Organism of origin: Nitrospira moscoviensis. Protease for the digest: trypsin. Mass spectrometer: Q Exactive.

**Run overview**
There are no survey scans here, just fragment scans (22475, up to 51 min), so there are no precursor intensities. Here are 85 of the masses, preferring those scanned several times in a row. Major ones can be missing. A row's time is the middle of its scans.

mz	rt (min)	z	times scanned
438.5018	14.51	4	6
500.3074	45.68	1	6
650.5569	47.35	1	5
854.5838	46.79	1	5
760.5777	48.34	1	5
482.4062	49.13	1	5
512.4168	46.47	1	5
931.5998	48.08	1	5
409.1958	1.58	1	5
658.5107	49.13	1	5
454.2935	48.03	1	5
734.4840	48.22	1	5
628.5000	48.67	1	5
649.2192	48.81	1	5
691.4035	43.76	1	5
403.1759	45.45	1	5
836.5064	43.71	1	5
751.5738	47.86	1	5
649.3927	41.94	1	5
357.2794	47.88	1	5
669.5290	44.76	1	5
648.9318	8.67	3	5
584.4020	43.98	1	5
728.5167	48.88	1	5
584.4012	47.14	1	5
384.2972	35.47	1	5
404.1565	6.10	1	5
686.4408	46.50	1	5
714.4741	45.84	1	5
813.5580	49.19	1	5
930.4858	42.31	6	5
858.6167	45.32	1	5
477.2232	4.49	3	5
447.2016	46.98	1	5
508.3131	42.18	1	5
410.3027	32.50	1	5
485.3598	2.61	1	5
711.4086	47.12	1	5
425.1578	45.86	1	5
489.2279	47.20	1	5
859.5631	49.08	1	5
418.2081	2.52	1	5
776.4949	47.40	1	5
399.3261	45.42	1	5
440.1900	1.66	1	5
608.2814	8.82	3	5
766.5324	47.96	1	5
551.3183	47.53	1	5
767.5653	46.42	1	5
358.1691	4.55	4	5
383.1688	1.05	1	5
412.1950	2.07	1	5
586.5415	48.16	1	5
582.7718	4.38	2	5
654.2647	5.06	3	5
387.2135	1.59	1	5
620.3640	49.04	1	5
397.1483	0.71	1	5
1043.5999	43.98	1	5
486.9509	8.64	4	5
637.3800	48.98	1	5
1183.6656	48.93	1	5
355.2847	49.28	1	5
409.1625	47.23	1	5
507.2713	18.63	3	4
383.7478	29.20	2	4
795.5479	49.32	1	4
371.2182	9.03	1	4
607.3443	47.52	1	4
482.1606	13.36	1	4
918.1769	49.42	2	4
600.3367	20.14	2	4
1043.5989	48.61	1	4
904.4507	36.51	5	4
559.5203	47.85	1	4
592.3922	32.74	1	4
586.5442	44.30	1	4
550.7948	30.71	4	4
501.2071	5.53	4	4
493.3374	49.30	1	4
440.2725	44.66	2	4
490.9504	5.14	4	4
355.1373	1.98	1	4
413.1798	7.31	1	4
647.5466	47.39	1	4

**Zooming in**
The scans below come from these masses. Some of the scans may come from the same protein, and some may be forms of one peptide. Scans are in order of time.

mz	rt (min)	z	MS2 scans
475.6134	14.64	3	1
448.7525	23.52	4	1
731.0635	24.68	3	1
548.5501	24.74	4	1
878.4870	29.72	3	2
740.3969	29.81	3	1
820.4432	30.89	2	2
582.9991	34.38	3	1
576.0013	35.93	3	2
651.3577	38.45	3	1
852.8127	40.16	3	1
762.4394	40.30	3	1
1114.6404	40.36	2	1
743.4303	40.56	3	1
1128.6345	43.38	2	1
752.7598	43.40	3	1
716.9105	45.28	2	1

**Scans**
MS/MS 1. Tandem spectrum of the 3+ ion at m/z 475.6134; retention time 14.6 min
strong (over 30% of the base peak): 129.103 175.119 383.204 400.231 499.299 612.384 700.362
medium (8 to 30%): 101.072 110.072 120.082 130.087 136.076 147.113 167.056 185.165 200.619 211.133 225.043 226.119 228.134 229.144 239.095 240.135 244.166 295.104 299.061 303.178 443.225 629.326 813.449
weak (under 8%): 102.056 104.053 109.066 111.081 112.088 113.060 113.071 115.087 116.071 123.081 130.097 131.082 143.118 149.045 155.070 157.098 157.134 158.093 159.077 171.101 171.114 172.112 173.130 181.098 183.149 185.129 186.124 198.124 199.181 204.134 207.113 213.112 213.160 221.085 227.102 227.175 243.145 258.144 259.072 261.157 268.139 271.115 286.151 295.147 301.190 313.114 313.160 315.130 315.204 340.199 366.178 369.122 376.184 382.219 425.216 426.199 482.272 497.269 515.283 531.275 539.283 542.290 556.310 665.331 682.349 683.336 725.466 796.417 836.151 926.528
Top hit: GTVKENAILVPQR
Posterior probability: 99%
Peak identities: imm Q at 101.072, imm E at 102.056, imm R-NH3 at 112.088, a2+ at 131.082, int(AI-CO) at 157.134, y1-NH3+ at 158.093, b2+ at 159.077, y1+ at 175.119, int(AI) at 185.129, int(LV-CO) at 185.165, int(PQ-CO) at 198.124, int(IL-CO) at 199.181, y3++ at 200.619, int(LV) at 213.160, int(PQ) at 226.119, int(IL) at 227.175, b3-H2O+ at 240.135, b3+ at 258.144, y2-NH3+ at 286.151, y2+ at 303.178, int(ENA) at 315.130, y3-H2O+ at 382.219, y3-NH3+ at 383.204, y3+ at 400.231, int(KENA) at 443.225, y4-NH3+ at 482.272, b5-H2O+ at 497.269, y4+ at 499.299, b5+ at 515.283, y5+ at 612.384, b6+ at 629.326, b7-H2O+ at 682.349, b7-NH3+ at 683.336, b7+ at 700.362, y6+ at 725.466, b8-NH3+ at 796.417, b8+ at 813.449, b9+ at 926.528

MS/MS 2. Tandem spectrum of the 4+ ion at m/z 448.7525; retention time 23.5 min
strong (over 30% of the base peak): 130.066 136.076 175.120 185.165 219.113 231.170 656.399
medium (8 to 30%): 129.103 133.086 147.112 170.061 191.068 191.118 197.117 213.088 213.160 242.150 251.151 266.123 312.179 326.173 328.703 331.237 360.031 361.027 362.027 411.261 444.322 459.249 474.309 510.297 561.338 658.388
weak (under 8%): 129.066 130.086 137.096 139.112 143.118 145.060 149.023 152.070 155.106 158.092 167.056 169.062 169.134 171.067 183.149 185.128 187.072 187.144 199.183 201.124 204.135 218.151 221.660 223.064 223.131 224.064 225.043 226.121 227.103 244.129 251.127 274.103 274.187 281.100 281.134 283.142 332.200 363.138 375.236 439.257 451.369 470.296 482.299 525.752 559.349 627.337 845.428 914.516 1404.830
Top hit: VLTWLHQGAQPSVTVR
Posterior probability: 99%
Peak identities: y1-NH3+ at 158.092, y1+ at 175.120, a2+ at 185.165, b2+ at 213.160, y2+ at 274.187, y3+ at 375.236, b8-H2O++ at 459.249, y4+ at 474.309, y5+ at 561.338, y6+ at 658.388, y9+ at 914.516
Likely co-fragmented peptide: AGIPDLLAK [z=2] - b2+ at 129.066, y1+ at 147.112, y2+ at 218.151, b3+ at 242.150, y3+ at 331.237, y4+ at 444.322, y5+ at 559.349, y6+ at 656.399

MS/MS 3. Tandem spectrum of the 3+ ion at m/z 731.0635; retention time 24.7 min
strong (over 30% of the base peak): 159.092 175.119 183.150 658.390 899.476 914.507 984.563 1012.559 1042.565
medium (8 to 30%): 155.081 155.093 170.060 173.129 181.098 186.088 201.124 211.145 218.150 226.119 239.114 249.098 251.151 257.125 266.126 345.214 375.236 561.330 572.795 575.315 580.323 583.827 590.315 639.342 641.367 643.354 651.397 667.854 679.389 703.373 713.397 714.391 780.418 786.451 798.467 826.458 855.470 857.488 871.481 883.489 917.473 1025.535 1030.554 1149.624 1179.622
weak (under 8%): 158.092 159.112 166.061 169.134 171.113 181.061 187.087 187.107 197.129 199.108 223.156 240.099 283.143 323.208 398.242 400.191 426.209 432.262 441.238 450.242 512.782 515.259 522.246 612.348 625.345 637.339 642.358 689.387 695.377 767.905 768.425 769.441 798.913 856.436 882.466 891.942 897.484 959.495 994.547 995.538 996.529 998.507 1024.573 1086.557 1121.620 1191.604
Against scan 2, the neutral mass is about 399.19 Da heavier. Recurring here: that scan's y1+, y3+, y5+, y6+ and y9+. Shifted by that mass: that scan's b2+ to 612.348 (b5+ here).
Top hit: QDRVLTWLHQGAQPSVTVR
Posterior probability: 99%
Peak identities: y1-NH3+ at 158.092, imm W at 159.092, int(SV-CO) at 159.112, int(VT-CO) at 173.129, y1+ at 175.119, int(QG) at 186.088, int(SV) at 187.107, int(VT) at 201.124, int(LH-CO) at 223.156, int(QP) at 226.119, int(LH) at 251.151, int(QGA) at 257.125, int(HQ) at 266.126, y3+ at 375.236, b3+ at 400.191, b7-H2O++ at 441.238, b7++ at 450.242, y10-H2O++ at 512.782, y5+ at 561.330, b9++ at 575.315, y11++ at 590.315, b5+ at 612.348, b10++ at 639.342, y6-NH3+ at 641.367, y6+ at 658.390, b11++ at 667.854, b6-H2O+ at 695.377, b12++ at 703.373, b6+ at 713.397, y7+ at 786.451, y8+ at 857.488, a7+ at 871.481, y9-NH3+ at 897.484, b7+ at 899.476, y9+ at 914.507, b17++ at 959.495, a8+ at 984.563, b8-H2O+ at 994.547, b8-NH3+ at 995.538, b8+ at 1012.559, y10-NH3+ at 1025.535, y10+ at 1042.565, a9+ at 1121.620, b9+ at 1149.624, y11+ at 1179.622

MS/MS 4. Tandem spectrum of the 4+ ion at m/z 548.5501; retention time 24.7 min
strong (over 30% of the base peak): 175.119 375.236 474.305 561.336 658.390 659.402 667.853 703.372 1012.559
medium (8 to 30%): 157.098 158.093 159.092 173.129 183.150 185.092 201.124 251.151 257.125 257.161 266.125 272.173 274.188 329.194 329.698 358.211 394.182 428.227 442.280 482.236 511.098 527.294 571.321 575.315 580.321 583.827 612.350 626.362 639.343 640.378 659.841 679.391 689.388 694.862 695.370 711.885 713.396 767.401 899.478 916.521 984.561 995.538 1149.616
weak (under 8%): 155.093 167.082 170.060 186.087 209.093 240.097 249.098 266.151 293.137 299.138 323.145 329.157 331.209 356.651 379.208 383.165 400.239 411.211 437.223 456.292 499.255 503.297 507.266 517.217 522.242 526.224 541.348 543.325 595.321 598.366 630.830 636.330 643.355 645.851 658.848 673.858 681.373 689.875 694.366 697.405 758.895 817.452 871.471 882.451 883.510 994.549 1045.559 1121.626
The same neutral mass as scan 3, at another charge and at about the same time. The peaks in common include scan 3's b9++, b10++, b11++, b12++, y1+, y3+, y5+ and y6+.
Top hit: QDRVLTWLHQGAQPSVTVR
Posterior probability: 99%
Peak identities: int(PS-CO) at 157.098, y1-NH3+ at 158.093, imm W at 159.092, int(PS-H2O) at 167.082, int(VT-CO) at 173.129, y1+ at 175.119, int(PS) at 185.092, int(QG) at 186.087, int(VT) at 201.124, int(LH) at 251.151, int(QGA) at 257.125, y2-NH3+ at 257.161, int(HQ) at 266.125, y2+ at 274.188, int(HQG) at 323.145, y6++ at 329.698, y3-NH3+ at 358.211, y3+ at 375.236, int(LHQ) at 379.208, b3-NH3+ at 383.165, int(HQGA) at 394.182, y4-H2O+ at 456.292, y4+ at 474.305, b4-NH3+ at 482.236, y5-H2O+ at 543.325, y5+ at 561.336, b9++ at 575.315, b5-NH3+ at 595.321, b5+ at 612.350, b10-NH3++ at 630.830, b10++ at 639.343, y6-H2O+ at 640.378, y6+ at 658.390, b11-H2O++ at 658.848, b11++ at 667.853, b12-H2O++ at 694.366, b12-NH3++ at 694.862, b12-NH3++ isotope at 695.370, b12++ at 703.372, b6+ at 713.396, b13-NH3++ at 758.895, b13++ at 767.401, b7-NH3+ at 882.451, b7+ at 899.478, a8+ at 984.561, b8-H2O+ at 994.549, b8-NH3+ at 995.538, b8+ at 1012.559, a9+ at 1121.626, b9+ at 1149.616

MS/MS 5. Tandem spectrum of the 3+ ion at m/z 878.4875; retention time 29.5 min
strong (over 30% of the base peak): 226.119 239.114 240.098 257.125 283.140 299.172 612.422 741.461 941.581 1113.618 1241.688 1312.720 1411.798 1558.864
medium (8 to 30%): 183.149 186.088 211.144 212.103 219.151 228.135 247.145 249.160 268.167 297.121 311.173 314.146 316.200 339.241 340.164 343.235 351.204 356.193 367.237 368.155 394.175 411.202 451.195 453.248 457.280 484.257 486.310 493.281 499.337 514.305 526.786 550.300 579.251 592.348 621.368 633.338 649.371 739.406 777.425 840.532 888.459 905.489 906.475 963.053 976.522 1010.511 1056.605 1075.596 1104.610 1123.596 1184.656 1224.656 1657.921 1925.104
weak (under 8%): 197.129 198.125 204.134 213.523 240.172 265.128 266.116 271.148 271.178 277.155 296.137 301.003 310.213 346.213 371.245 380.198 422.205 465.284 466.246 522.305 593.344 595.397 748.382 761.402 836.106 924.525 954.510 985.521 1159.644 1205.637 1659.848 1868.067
Top hit: AVQQGPQGPIVFVAGAGDTVEIRPVK
Posterior probability: 99%
Peak identities: int(PI-CO) at 183.149, int(QG) at 186.088, int(PV) at 197.129, int(PQ-CO) at 198.125, int(PI) at 211.144, int(VF-CO) at 219.151, int(PQ) at 226.119, int(VQ) at 228.135, int(VF) at 247.145, int(QQ) at 257.125, int(GPI) at 268.167, a3+ at 271.178, int(QGP) at 283.140, b3+ at 299.172, int(PIV) at 310.213, int(QQG) at 314.146, int(GPQG) at 340.164, y3+ at 343.235, int(VFV) at 346.213, int(VQQ) at 356.193, int(GPIV) at 367.237, int(QQGP) at 411.202, int(PIVF) at 457.280, b5-H2O+ at 466.246, b5+ at 484.257, int(PQGPI) at 493.281, y4+ at 499.337, int(PQGPIV) at 592.348, y5-NH3+ at 595.397, y5+ at 612.422, y6+ at 741.461, b8-H2O+ at 748.382, y7+ at 840.532, y8+ at 941.581, y19++ at 963.053, b10+ at 976.522, y9+ at 1056.605, b11+ at 1075.596, y10+ at 1113.618, y23-NH3++ at 1159.644, y11+ at 1184.656, b12-NH3+ at 1205.637, y12-NH3+ at 1224.656, y12+ at 1241.688, y13+ at 1312.720, y14+ at 1411.798, y15+ at 1558.864, y16+ at 1657.921, y18+ at 1868.067, y19+ at 1925.104

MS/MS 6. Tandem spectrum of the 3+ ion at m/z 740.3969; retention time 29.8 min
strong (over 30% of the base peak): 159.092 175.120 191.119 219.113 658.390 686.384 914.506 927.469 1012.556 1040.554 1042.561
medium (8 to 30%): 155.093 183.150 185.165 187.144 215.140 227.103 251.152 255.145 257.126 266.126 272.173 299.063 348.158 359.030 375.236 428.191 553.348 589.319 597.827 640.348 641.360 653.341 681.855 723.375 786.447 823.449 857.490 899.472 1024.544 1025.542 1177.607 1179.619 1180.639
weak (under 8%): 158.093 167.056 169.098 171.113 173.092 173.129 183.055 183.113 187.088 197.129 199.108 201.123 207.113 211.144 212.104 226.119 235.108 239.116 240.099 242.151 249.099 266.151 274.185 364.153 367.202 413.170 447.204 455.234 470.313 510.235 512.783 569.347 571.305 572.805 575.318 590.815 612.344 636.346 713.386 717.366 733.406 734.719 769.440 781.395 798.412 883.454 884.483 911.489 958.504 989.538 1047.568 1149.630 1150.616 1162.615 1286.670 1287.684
Compared with scan 4, the neutral mass is about 28.00 Da heavier. Recurring here: scan 4's y1+, y2+, y3+ and y6+. Shifted by that mass, divided by the ion's charge: that scan's b5+ to 640.348, b7+ to 927.469, b8+ to 1040.554, b9+ to 1177.607, b9++ to 589.319.
Top hit: (fo)-QDRVLTWLHQGAQPSVTVR
Posterior probability: 80%
Other possibilities: another sequence or form, 20%
Peak identities: y1-NH3+ at 158.093, imm W at 159.092, int(VT-CO) at 173.129, y1+ at 175.120, int(VT-H2O) at 183.113, int(LT-CO) at 187.144, int(LT-H2O) at 197.129, int(VT) at 201.123, int(LT) at 215.140, int(QP) at 226.119, int(LH) at 251.152, int(QGA) at 257.126, int(HQ) at 266.126, y2+ at 274.185, y3+ at 375.236, b3+ at 428.191, b7-H2O++ at 455.234, int(RVLT) at 470.313, b4-NH3+ at 510.235, y10-H2O++ at 512.783, b9++ at 589.319, a5+ at 612.344, b5+ at 640.348, y6-NH3+ at 641.360, b10++ at 653.341, y6+ at 658.390, b11++ at 681.855, b12++ at 717.366, b6-H2O+ at 723.375, precursor-NH3+++ at 734.719, b13++ at 781.395, y7+ at 786.447, y8+ at 857.490, a7+ at 899.472, y9+ at 914.506, b7+ at 927.469, a8+ at 1012.556, y10-H2O+ at 1024.544, y10-NH3+ at 1025.542, b8+ at 1040.554, y10+ at 1042.561, y11-NH3+ at 1162.615, b9+ at 1177.607, y11+ at 1179.619, b10-H2O+ at 1287.684

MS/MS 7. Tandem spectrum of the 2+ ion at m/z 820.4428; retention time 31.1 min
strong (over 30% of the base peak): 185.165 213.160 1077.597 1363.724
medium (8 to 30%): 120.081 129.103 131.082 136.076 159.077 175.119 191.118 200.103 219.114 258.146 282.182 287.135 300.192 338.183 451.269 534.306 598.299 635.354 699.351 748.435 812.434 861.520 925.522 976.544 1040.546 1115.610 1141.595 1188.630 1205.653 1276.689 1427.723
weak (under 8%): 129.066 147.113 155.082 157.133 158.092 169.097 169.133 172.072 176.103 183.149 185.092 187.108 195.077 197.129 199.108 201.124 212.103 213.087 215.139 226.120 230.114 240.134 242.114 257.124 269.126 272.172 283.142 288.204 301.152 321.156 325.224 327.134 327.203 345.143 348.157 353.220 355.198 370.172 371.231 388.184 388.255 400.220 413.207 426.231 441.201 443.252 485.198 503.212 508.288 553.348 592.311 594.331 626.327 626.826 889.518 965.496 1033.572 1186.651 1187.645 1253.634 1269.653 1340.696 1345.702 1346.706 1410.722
Top hit: LVSAQTDLLTM(ox)IYR
Posterior probability: 99%
Peak identities: int(SA-CO) at 131.082, imm Y at 136.076, y1-NH3+ at 158.092, int(SA) at 159.077, int(VS-H2O) at 169.097, y1+ at 175.119, a2+ at 185.165, int(VS) at 187.108, int(LT-H2O) at 197.129, int(AQ) at 200.103, int(QT-H2O) at 212.103, b2+ at 213.160, int(LT) at 215.139, int(QT) at 230.114, int(VSA-H2O) at 240.134, int(VSA) at 258.146, int(SAQ-H2O) at 269.126, b3-H2O+ at 282.182, int(AQT-H2O) at 283.142, int(SAQ) at 287.135, b3+ at 300.192, int(AQT) at 301.152, y2-NH3+ at 321.156, y2+ at 338.183, int(QTD) at 345.143, b4-H2O+ at 353.220, b4+ at 371.231, int(SAQT) at 388.184, int(TDLL) at 443.252, y3+ at 451.269, y4-CH4SO+ at 534.306, y4+ at 598.299, y10-H2O++ at 626.327, y10-H2O++ isotope at 626.826, y5-CH4SO+ at 635.354, y5+ at 699.351, y6-CH4SO+ at 748.435, y6+ at 812.434, y7-CH4SO+ at 861.520, y7+ at 925.522, y8-CH4SO+ at 976.544, y8+ at 1040.546, y9-CH4SO+ at 1077.597, y9+ at 1141.595, y10-CH4SO+ at 1205.653, y10+ at 1269.653, y11-CH4SO+ at 1276.689, y11+ at 1340.696, y12-CH4SO+ at 1363.724, y12+ at 1427.723

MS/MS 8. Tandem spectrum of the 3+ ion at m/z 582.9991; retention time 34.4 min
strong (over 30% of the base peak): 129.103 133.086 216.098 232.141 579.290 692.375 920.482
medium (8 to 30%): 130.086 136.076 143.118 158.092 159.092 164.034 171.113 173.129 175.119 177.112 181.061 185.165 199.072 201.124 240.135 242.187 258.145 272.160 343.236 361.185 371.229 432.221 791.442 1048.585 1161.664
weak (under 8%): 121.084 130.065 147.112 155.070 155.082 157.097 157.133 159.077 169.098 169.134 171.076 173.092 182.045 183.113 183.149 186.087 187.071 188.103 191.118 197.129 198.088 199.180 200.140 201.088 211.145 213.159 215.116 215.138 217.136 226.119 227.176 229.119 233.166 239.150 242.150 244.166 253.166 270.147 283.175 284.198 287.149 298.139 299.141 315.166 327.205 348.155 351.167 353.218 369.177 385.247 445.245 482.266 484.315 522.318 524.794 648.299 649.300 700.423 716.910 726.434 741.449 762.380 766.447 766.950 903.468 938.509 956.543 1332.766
Top hit: SQVTGILKEVLFAEGR
Posterior probability: 99%
Peak identities: int(GI-CO) at 143.118, y1-NH3+ at 158.092, int(TG) at 159.077, int(GI) at 171.113, int(AE-CO) at 173.092, int(VT-CO) at 173.129, y1+ at 175.119, int(VT-H2O) at 183.113, int(VL-CO) at 185.165, int(EG) at 187.071, a2+ at 188.103, b2-H2O+ at 198.088, b2-NH3+ at 199.072, int(IL-CO) at 199.180, int(AE) at 201.088, int(VT) at 201.124, int(VL) at 213.159, y2-NH3+ at 215.116, b2+ at 216.098, int(IL) at 227.176, int(EV) at 229.119, y2+ at 232.141, int(KE-H2O) at 240.135, int(LK) at 242.187, int(KE) at 258.145, int(TGI) at 272.160, int(GIL) at 284.198, b3-NH3+ at 298.139, b3+ at 315.166, int(FAE) at 348.155, int(LKE-H2O) at 353.218, y3+ at 361.185, int(LKE) at 371.229, int(TGIL) at 385.247, y4+ at 432.221, int(ILKE) at 484.315, y9++ at 524.794, y5+ at 579.290, y6+ at 692.375, y13++ at 716.910, y14++ at 766.447, y14++ isotope at 766.950, y7+ at 791.442, y8+ at 920.482, b9+ at 956.543, y9+ at 1048.585, y10+ at 1161.664

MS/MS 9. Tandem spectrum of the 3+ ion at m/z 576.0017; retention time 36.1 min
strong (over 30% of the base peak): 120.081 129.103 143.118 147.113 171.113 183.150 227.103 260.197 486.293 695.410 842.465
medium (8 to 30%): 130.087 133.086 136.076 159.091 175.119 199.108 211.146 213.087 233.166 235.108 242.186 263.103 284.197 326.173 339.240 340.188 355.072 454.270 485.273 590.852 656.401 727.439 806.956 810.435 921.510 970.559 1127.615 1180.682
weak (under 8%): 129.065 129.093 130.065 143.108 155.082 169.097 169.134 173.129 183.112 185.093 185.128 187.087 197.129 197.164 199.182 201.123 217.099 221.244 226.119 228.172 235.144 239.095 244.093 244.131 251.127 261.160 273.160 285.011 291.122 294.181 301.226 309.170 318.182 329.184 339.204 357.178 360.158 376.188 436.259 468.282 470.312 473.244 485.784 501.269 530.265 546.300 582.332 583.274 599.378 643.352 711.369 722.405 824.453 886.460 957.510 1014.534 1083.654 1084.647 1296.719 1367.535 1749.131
Top hit: LGIFDPLKDAGLPELK
Posterior probability: 99%
Peak identities: imm F at 120.081, int(AG) at 129.065, y1-H2O+ at 129.103, y1-NH3+ at 130.087, a2+ at 143.118, y1+ at 147.113, b2+ at 171.113, int(PL-CO) at 183.150, int(DP-CO) at 185.093, int(PE-CO) at 199.108, int(PL) at 211.146, int(DP) at 213.087, int(PE) at 227.103, int(IF-CO) at 233.166, int(FD-CO) at 235.108, y2-H2O+ at 242.186, int(DAG) at 244.093, int(KD) at 244.131, y2+ at 260.197, int(IF) at 261.160, int(FD) at 263.103, b3+ at 284.197, int(GIF) at 318.182, int(DPL) at 326.173, int(AGLP) at 339.204, int(PLK) at 339.240, int(LPE) at 340.188, int(DAGL) at 357.178, int(FDP) at 360.158, int(IFD) at 376.188, int(DPLK) at 454.270, y4-H2O+ at 468.282, int(IFDP) at 473.244, y9++ at 485.784, y4+ at 486.293, b5+ at 546.300, y11-NH3++ at 582.332, y11++ at 590.852, y5+ at 599.378, b6+ at 643.352, y6+ at 656.401, y7+ at 727.439, y15++ at 806.956, y8-H2O+ at 824.453, y8+ at 842.465, y9+ at 970.559, y10+ at 1083.654, b11+ at 1127.615, y11+ at 1180.682

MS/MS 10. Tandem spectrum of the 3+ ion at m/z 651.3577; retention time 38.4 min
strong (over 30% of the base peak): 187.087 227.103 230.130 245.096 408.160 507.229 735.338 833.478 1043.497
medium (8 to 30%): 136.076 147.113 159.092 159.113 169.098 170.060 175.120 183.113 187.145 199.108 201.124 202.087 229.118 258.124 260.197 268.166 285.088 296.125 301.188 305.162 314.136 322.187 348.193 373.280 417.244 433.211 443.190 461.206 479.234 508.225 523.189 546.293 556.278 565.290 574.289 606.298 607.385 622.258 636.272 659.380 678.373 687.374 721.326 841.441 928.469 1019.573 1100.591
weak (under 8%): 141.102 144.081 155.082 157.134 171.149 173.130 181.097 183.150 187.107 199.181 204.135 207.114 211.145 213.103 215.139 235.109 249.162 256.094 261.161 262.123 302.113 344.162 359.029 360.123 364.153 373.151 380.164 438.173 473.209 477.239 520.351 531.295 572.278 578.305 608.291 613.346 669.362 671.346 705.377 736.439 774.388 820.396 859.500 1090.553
Top hit: IDPM(ox)YVVVSVPESFLLK
Posterior probability: 99%
Peak identities: imm Y at 136.076, y1+ at 147.113, y3++ at 187.145, a2+ at 201.124, b2+ at 229.118, y2+ at 260.197, int(PES-H2O) at 296.125, int(PES) at 314.136, int(SFL) at 348.193, int(DPM(ox)) at 360.123, int(ESF) at 364.153, y3+ at 373.280, int(PM(ox)Y) at 408.160, y7++ at 417.244, int(PESF) at 461.206, b4+ at 473.209, int(ESFL) at 477.239, int(PM(ox)YV) at 507.229, y4+ at 520.351, int(DPM(ox)Y) at 523.189, int(PESFL) at 574.289, int(PM(ox)YVV) at 606.298, y5+ at 607.385, b5+ at 636.272, int(PESFLL) at 687.374, b6+ at 735.338, y7+ at 833.478, y9+ at 1019.573
Likely co-fragmented peptide: AWDSYLGWFR [z=2] - y1+ at 175.120, b2+ at 258.124, y2+ at 322.187, b3+ at 373.151, y4+ at 565.290, y5+ at 678.373, y6+ at 841.441, y7+ at 928.469, y8+ at 1043.497

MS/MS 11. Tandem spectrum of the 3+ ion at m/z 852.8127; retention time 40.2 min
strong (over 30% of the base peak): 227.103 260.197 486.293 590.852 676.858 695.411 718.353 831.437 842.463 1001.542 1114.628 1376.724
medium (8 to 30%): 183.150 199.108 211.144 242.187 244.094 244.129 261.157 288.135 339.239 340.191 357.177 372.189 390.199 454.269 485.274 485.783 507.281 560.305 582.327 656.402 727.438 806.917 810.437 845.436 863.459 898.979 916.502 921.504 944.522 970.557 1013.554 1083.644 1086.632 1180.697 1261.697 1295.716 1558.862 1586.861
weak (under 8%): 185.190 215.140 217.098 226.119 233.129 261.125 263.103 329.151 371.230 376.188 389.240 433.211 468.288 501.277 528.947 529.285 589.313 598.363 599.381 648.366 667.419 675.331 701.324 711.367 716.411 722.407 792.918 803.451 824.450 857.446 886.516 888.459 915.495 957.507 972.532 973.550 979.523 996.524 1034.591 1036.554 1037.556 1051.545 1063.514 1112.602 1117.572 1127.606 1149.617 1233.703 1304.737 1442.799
Compared with scan 9, the neutral mass is about 830.43 Da heavier. Shared peaks include scan 9's y6+, y7+, y8+, y9+, y9++, y10+, y11+ and y11++. Shifted by that mass: scan 9's b2+ to 1001.542 (b9+ here), b3+ to 1114.628 (b10+ here), b5+ to 1376.724 (b12+ here).
Top hit: DGRFLEILGIFDPLKDAGLPELK
Posterior probability: 99%
Peak identities: int(PL-CO) at 183.150, int(PE-CO) at 199.108, int(PL) at 211.144, int(PE) at 227.103, y2-H2O+ at 242.187, int(DAG) at 244.094, int(KD) at 244.129, y2+ at 260.197, int(FD) at 263.103, int(PLK) at 339.239, int(DAGL) at 357.177, y3-H2O+ at 371.230, int(KDAG) at 372.189, int(IFD) at 376.188, y3+ at 389.240, int(GIFD) at 433.211, int(DPLK) at 454.269, y4-H2O+ at 468.288, y9++ at 485.783, y4+ at 486.293, b9++ at 501.277, int(PLKDAG) at 582.327, b5+ at 589.313, y11++ at 590.852, y5+ at 599.381, y12++ at 648.366, y6+ at 656.402, b6-NH3+ at 701.324, b6+ at 718.353, y7+ at 727.438, y8-H2O+ at 824.450, b7+ at 831.437, y8+ at 842.463, b16++ at 915.495, b8+ at 944.522, y9+ at 970.557, a9+ at 973.550, b18++ at 979.523, b9+ at 1001.542, y10+ at 1083.644, a10+ at 1086.632, b10+ at 1114.628, y11+ at 1180.697, a11+ at 1233.703, b11+ at 1261.697, y12+ at 1295.716, b12+ at 1376.724, y13+ at 1442.799, a14+ at 1558.862, b14+ at 1586.861
Likely co-fragmented peptide: RIEVRFPDPGANPYLAFSAMLM(ox)AGLDGIENK [z=4] - y2+ at 261.157, y3+ at 390.199, y5+ at 560.305, y6+ at 675.331, y8+ at 845.436, b8+ at 1013.554, y10+ at 1063.514

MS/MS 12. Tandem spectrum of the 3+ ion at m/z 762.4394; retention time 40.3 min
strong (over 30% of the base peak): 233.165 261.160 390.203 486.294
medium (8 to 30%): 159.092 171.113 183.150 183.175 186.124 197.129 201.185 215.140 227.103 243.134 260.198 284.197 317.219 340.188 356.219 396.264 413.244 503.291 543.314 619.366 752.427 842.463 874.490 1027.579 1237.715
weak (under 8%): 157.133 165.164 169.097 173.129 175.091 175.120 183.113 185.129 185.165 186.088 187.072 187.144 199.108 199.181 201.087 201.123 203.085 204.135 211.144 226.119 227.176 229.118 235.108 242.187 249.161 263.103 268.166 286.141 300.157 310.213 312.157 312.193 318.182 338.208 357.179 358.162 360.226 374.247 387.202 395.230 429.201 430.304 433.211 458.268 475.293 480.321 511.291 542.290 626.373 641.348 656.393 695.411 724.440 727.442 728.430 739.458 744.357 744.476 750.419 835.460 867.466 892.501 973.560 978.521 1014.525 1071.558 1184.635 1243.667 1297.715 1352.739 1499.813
Top hit: FLEILGIFDPLK(cam)DAGLPELK
Posterior probability: 40%
Other possibilities: another sequence or form, 60%
Peak identities: int(LG) at 171.113, int(PL-CO) at 183.150, int(DA) at 187.072, int(PE-CO) at 199.108, int(IL-CO) at 199.181, int(PL) at 211.144, int(LE-CO) at 215.140, int(PE) at 227.103, int(IL) at 227.176, a2+ at 233.165, int(FD-CO) at 235.108, y2-H2O+ at 242.187, int(LE) at 243.134, y2+ at 260.198, b2+ at 261.160, int(FD) at 263.103, int(GLP) at 268.166, int(ILG) at 284.197, int(GIF) at 318.182, int(LEI-H2O) at 338.208, int(LPE) at 340.188, int(LEI) at 356.219, int(DAGL) at 357.179, b3+ at 390.203, int(PLK(cam)) at 396.264, int(GIFD) at 433.211, a4+ at 475.293, y4+ at 486.294, b4+ at 503.291, int(DPLK(cam)) at 511.291, y11++ at 619.366, y6+ at 656.393, y7+ at 727.442, y13++ at 750.419, y15++ at 835.460, y8+ at 842.463, y9+ at 1027.579, y11+ at 1237.715, y12+ at 1352.739, y13+ at 1499.813

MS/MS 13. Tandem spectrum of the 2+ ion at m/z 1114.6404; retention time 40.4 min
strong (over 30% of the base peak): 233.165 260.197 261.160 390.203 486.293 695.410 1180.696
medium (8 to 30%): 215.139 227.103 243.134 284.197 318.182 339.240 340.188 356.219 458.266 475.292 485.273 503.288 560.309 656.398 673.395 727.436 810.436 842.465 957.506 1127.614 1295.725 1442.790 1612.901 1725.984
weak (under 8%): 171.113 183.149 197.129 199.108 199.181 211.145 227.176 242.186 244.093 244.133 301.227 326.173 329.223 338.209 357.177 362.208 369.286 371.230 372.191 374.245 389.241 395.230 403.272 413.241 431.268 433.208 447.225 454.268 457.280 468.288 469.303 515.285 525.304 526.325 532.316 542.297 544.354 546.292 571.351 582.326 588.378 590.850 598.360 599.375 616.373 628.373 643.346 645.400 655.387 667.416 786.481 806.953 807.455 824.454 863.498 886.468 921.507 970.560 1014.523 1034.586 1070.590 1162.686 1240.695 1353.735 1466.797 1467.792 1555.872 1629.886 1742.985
Against scan 11, the neutral mass is about 328.15 Da lighter. The peaks in common include scan 11's y6+, y7+, y8+, y9+, y11+, y11++, y12+ and y13+. Moved by the same mass: scan 11's b5+ to 261.160 (b2+ here), b6+ to 390.203 (b3+ here), b7+ to 503.288 (b4+ here), b8+ to 616.373 (b5+ here), b9+ to 673.395 (b6+ here).
Top hit: FLEILGIFDPLKDAGLPELK
Posterior probability: 99%
Peak identities: int(LG) at 171.113, int(PL-CO) at 183.149, int(PE-CO) at 199.108, int(IL-CO) at 199.181, int(PL) at 211.145, int(LE-CO) at 215.139, int(PE) at 227.103, int(IL) at 227.176, a2+ at 233.165, y2-H2O+ at 242.186, int(LE) at 243.134, int(DAG) at 244.093, y2+ at 260.197, b2+ at 261.160, int(ILG) at 284.197, int(GIF) at 318.182, int(DPL) at 326.173, int(LEI-H2O) at 338.209, int(PLK) at 339.240, int(LPE) at 340.188, int(LEI) at 356.219, int(DAGL) at 357.177, a3+ at 362.208, y3-H2O+ at 371.230, b3-H2O+ at 372.191, y3+ at 389.241, b3+ at 390.203, int(EILG) at 413.241, int(LGIF) at 431.268, int(GIFD) at 433.208, int(DPLK) at 454.268, y4-H2O+ at 468.288, int(LEIL) at 469.303, a4+ at 475.292, b4-H2O+ at 485.273, y4+ at 486.293, b4+ at 503.288, int(PLKDA) at 525.304, int(PLKDAG) at 582.326, a5+ at 588.378, y11++ at 590.850, b5-H2O+ at 598.360, y5+ at 599.375, b5+ at 616.373, a6+ at 645.400, b6-H2O+ at 655.387, y6+ at 656.398, b6+ at 673.395, y7+ at 727.436, b7+ at 786.481, y15++ at 806.953, y15++ isotope at 807.455, y8-H2O+ at 824.454, y8+ at 842.465, y16++ at 863.498, y9+ at 970.560, b10-H2O+ at 1127.614, y11-H2O+ at 1162.686, y11+ at 1180.696, b11-H2O+ at 1240.695, y12+ at 1295.725, y13+ at 1442.790, y14+ at 1555.872, y15+ at 1612.901, b15+ at 1629.886, y16+ at 1725.984, b16+ at 1742.985

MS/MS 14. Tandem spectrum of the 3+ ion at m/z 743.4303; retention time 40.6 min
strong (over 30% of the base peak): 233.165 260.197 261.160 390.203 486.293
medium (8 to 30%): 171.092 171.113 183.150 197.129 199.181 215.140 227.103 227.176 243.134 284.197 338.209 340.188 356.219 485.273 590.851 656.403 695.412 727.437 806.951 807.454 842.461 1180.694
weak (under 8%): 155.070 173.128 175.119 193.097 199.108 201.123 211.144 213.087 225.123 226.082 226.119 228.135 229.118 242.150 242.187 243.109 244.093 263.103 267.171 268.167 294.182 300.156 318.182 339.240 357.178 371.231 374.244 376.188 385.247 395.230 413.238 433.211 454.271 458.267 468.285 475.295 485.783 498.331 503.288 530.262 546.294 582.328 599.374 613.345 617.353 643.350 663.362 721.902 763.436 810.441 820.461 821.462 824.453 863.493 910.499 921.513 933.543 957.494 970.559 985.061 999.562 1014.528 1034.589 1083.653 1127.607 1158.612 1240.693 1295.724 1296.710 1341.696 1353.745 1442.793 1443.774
Same neutral mass as scan 13, at another charge and at about the same time. Shared peaks include scan 13's y8+, y9+, y11+, y11++, y12+, y13+, y15++ and y16++.
Top hit: FLEILGIFDPLKDAGLPELK
Posterior probability: 90%
Peak identities: int(LG) at 171.113, int(PL-CO) at 183.150, int(PE-CO) at 199.108, int(IL-CO) at 199.181, int(PL) at 211.144, int(DP) at 213.087, int(LE-CO) at 215.140, int(LE-H2O) at 225.123, int(PE) at 227.103, int(IL) at 227.176, a2+ at 233.165, int(AGL) at 242.150, y2-H2O+ at 242.187, int(LE) at 243.134, int(DAG) at 244.093, y2+ at 260.197, b2+ at 261.160, int(FD) at 263.103, int(GLP) at 268.167, int(ILG) at 284.197, int(GIF) at 318.182, int(LEI-H2O) at 338.209, int(PLK) at 339.240, int(LPE) at 340.188, int(LEI) at 356.219, int(DAGL) at 357.178, y3-H2O+ at 371.231, int(IFD) at 376.188, b3+ at 390.203, int(EILG) at 413.238, int(GIFD) at 433.211, int(DPLK) at 454.271, y4-H2O+ at 468.285, a4+ at 475.295, b4-H2O+ at 485.273, y9++ at 485.783, y4+ at 486.293, b4+ at 503.288, int(PLKDAG) at 582.328, y11++ at 590.851, y5+ at 599.374, y6+ at 656.403, y13++ at 721.902, y7+ at 727.437, y15++ at 806.951, y15++ isotope at 807.454, y8-H2O+ at 824.453, y8+ at 842.461, y16++ at 863.493, b8+ at 933.543, y9+ at 970.559, y10+ at 1083.653, b10-H2O+ at 1127.607, y11+ at 1180.694, b11-H2O+ at 1240.693, y12+ at 1295.724, y13+ at 1442.793

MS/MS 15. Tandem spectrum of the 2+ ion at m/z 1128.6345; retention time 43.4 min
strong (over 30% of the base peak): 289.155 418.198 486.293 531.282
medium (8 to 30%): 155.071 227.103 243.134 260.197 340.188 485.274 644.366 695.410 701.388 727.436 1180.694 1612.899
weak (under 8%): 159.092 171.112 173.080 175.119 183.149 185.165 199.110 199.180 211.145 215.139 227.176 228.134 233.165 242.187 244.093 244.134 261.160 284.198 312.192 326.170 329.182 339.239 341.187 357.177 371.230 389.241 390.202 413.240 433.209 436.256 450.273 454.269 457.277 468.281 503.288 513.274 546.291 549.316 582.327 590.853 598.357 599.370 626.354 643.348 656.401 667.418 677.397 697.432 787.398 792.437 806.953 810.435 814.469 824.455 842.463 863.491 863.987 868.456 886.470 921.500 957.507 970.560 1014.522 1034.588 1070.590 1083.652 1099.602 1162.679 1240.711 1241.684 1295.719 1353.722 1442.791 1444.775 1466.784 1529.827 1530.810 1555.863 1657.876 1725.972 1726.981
Against scan 14, the neutral mass is about 27.99 Da heavier. Shared peaks include that scan's y9+, y10+, y11+, y11++, y12+, y13+, y15++ and y16++. Shifted by that mass: that scan's b3+ to 418.198, b4+ to 531.282.
Top hit: (fo)-FLEILGIFDPLKDAGLPELK
Posterior probability: 90%
Peak identities: int(LG) at 171.112, int(PL-CO) at 183.149, int(PE-CO) at 199.110, int(IL-CO) at 199.180, int(PL) at 211.145, int(LE-CO) at 215.139, int(PE) at 227.103, int(IL) at 227.176, y2-H2O+ at 242.187, int(LE) at 243.134, int(DAG) at 244.093, y2+ at 260.197, a2+ at 261.160, int(ILG) at 284.198, b2+ at 289.155, int(DPL) at 326.170, int(PLK) at 339.239, int(LPE) at 340.188, int(DAGL) at 357.177, y3-H2O+ at 371.230, y3+ at 389.241, a3+ at 390.202, int(EILG) at 413.240, b3+ at 418.198, int(GIFD) at 433.209, int(DPLK) at 454.269, y4-H2O+ at 468.281, y4+ at 486.293, a4+ at 503.288, b4-H2O+ at 513.274, b4+ at 531.282, int(PLKDAG) at 582.327, y11++ at 590.853, b5-H2O+ at 626.354, b5+ at 644.366, y6+ at 656.401, b6+ at 701.388, y7+ at 727.436, y15++ at 806.953, b7+ at 814.469, y8-H2O+ at 824.455, y8+ at 842.463, y16++ at 863.491, y16++ isotope at 863.987, y9+ at 970.560, y10+ at 1083.652, y11-H2O+ at 1162.679, y11+ at 1180.694, y12+ at 1295.719, y13+ at 1442.791, b13+ at 1529.827, y14+ at 1555.863, y15+ at 1612.899, b15+ at 1657.876, y16+ at 1725.972, y16+ isotope at 1726.981

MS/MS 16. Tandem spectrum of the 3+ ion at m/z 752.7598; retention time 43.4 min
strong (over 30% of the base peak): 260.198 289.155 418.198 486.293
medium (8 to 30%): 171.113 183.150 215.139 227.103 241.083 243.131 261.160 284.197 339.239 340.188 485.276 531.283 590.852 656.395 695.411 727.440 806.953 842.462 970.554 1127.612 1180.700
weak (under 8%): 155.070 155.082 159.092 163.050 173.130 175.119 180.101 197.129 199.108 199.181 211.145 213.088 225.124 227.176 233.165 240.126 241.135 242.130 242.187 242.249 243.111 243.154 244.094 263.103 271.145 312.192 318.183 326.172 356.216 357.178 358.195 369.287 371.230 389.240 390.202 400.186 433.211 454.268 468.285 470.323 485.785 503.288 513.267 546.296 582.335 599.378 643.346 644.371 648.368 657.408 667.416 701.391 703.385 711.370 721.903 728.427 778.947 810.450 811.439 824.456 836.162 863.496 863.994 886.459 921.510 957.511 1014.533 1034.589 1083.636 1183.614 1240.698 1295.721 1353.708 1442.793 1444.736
The same neutral mass as scan 15, in a different charge state and at about the same time. Shared peaks include scan 15's y9+, y10+, y11+, y11++, y12+, y13+, y15++ and y16++.
Top hit: (fo)-FLEILGIFDPLKDAGLPELK
Posterior probability: 85%
Other possibilities: another sequence or form, 15%
Peak identities: int(LG) at 171.113, int(PL-CO) at 183.150, int(PE-CO) at 199.108, int(IL-CO) at 199.181, int(PL) at 211.145, int(DP) at 213.088, int(PE) at 227.103, int(IL) at 227.176, y2-H2O+ at 242.187, int(DAG) at 244.094, y2+ at 260.198, a2+ at 261.160, int(FD) at 263.103, b2-H2O+ at 271.145, int(ILG) at 284.197, b2+ at 289.155, int(GIF) at 318.183, int(DPL) at 326.172, int(PLK) at 339.239, int(LPE) at 340.188, int(LEI) at 356.216, int(DAGL) at 357.178, y3-H2O+ at 371.230, y3+ at 389.240, a3+ at 390.202, b3-H2O+ at 400.186, b3+ at 418.198, int(GIFD) at 433.211, int(DPLK) at 454.268, y4-H2O+ at 468.285, y9++ at 485.785, y4+ at 486.293, a4+ at 503.288, b4-H2O+ at 513.267, b4+ at 531.283, y11-NH3++ at 582.335, y11++ at 590.852, y5+ at 599.378, b5+ at 644.371, y12++ at 648.368, y6+ at 656.395, b6+ at 701.391, y13++ at 721.903, y7+ at 727.440, y15++ at 806.953, y8-H2O+ at 824.456, y8+ at 842.462, y16++ at 863.496, y16++ isotope at 863.994, y9+ at 970.554, y10+ at 1083.636, y11+ at 1180.700, y12+ at 1295.721, y13+ at 1442.793

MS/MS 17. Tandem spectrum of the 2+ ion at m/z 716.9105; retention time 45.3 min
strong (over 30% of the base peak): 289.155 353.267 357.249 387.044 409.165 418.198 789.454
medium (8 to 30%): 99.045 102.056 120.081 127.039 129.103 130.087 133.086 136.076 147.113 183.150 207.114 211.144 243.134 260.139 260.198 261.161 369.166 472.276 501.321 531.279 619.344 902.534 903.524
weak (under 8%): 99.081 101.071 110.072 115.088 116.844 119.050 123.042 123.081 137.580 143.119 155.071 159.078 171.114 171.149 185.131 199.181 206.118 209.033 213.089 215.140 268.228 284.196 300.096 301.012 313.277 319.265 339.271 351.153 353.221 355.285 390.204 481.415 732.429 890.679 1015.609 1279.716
Compared with scan 15, this peptide measures about 823.45 Da lighter. The peaks in common include scan 15's b2+, b3+, b4+ and y2+. Moved by the same mass: that scan's y9+ to 147.113 (y1+ here), y11+ to 357.249 (y3+ here), y12+ to 472.276 (y4+ here), y13+ to 619.344 (y5+ here), y14+ to 732.429 (y6+ here).
Top hit: (fo)-FLEILGIFDPLK
Posterior probability: 90%
Peak identities: imm E at 102.056, imm F at 120.081, y1-H2O+ at 129.103, y1-NH3+ at 130.087, int(LG-CO) at 143.119, y1+ at 147.113, int(LG) at 171.114, int(PL-CO) at 183.150, int(PL) at 211.144, int(DP) at 213.089, int(LE-CO) at 215.140, int(LE) at 243.134, y2+ at 260.198, a2+ at 261.161, int(ILG) at 284.196, b2+ at 289.155, y3+ at 357.249, a3+ at 390.204, b3+ at 418.198, y4+ at 472.276, b4+ at 531.279, y5+ at 619.344, y6+ at 732.429, y7+ at 789.454, y8+ at 902.534, y9+ at 1015.609

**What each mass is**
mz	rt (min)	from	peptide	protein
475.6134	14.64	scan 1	GTVKENAILVPQR	RND efflux system, membrane fusion protein (A0A0K2G6A9)
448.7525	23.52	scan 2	VLTWLHQGAQPSVTVR	rpsP
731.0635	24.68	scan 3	QDRVLTWLHQGAQPSVTVR	rpsP
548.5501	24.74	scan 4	QDRVLTWLHQGAQPSVTVR	rpsP
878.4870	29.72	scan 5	AVQQGPQGPIVFVAGAGDTVEIRPVK	RND efflux system, membrane fusion protein (A0A0K2G6A9)
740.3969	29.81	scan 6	(fo)-QDRVLTWLHQGAQPSVTVR (uncertain)	rpsP, if the peptide is right
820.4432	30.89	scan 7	LVSAQTDLLTM(ox)IYR	RND efflux system, membrane fusion protein (A0A0K2G6A9)
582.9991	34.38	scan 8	SQVTGILKEVLFAEGR	RND efflux system, membrane fusion protein (A0A0K2G6A9)
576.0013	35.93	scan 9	LGIFDPLKDAGLPELK	rpsP
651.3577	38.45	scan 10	IDPM(ox)YVVVSVPESFLLK	RND efflux system, membrane fusion protein (A0A0K2G6A9)
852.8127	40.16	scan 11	DGRFLEILGIFDPLKDAGLPELK	rpsP
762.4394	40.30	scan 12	FLEILGIFDPLK(cam)DAGLPELK (only a guess)	rpsP, if the peptide is right
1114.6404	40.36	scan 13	FLEILGIFDPLKDAGLPELK	rpsP
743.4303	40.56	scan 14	FLEILGIFDPLKDAGLPELK	rpsP
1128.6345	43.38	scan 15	(fo)-FLEILGIFDPLKDAGLPELK	rpsP
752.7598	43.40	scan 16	(fo)-FLEILGIFDPLKDAGLPELK	rpsP
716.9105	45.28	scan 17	(fo)-FLEILGIFDPLK	rpsP

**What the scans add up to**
- Scans 1, 5, 7, 8 and 10: 5 peptides of RND efflux system, membrane fusion protein (NITMOv2_0024, A0A0K2G6A9). These scans cover residues 75-90, 199-229 and 304-342 of its 415 residues.
- Scans 2, 3, 4, 9, 11, 13, 14, 15, 16 and 17: 6 peptides of Small ribosomal subunit protein bS16 (rpsP, A0A0K2GGK0). These scans cover residues 30-71 of its 96 residues. Scans 6 and 12 may belong here too.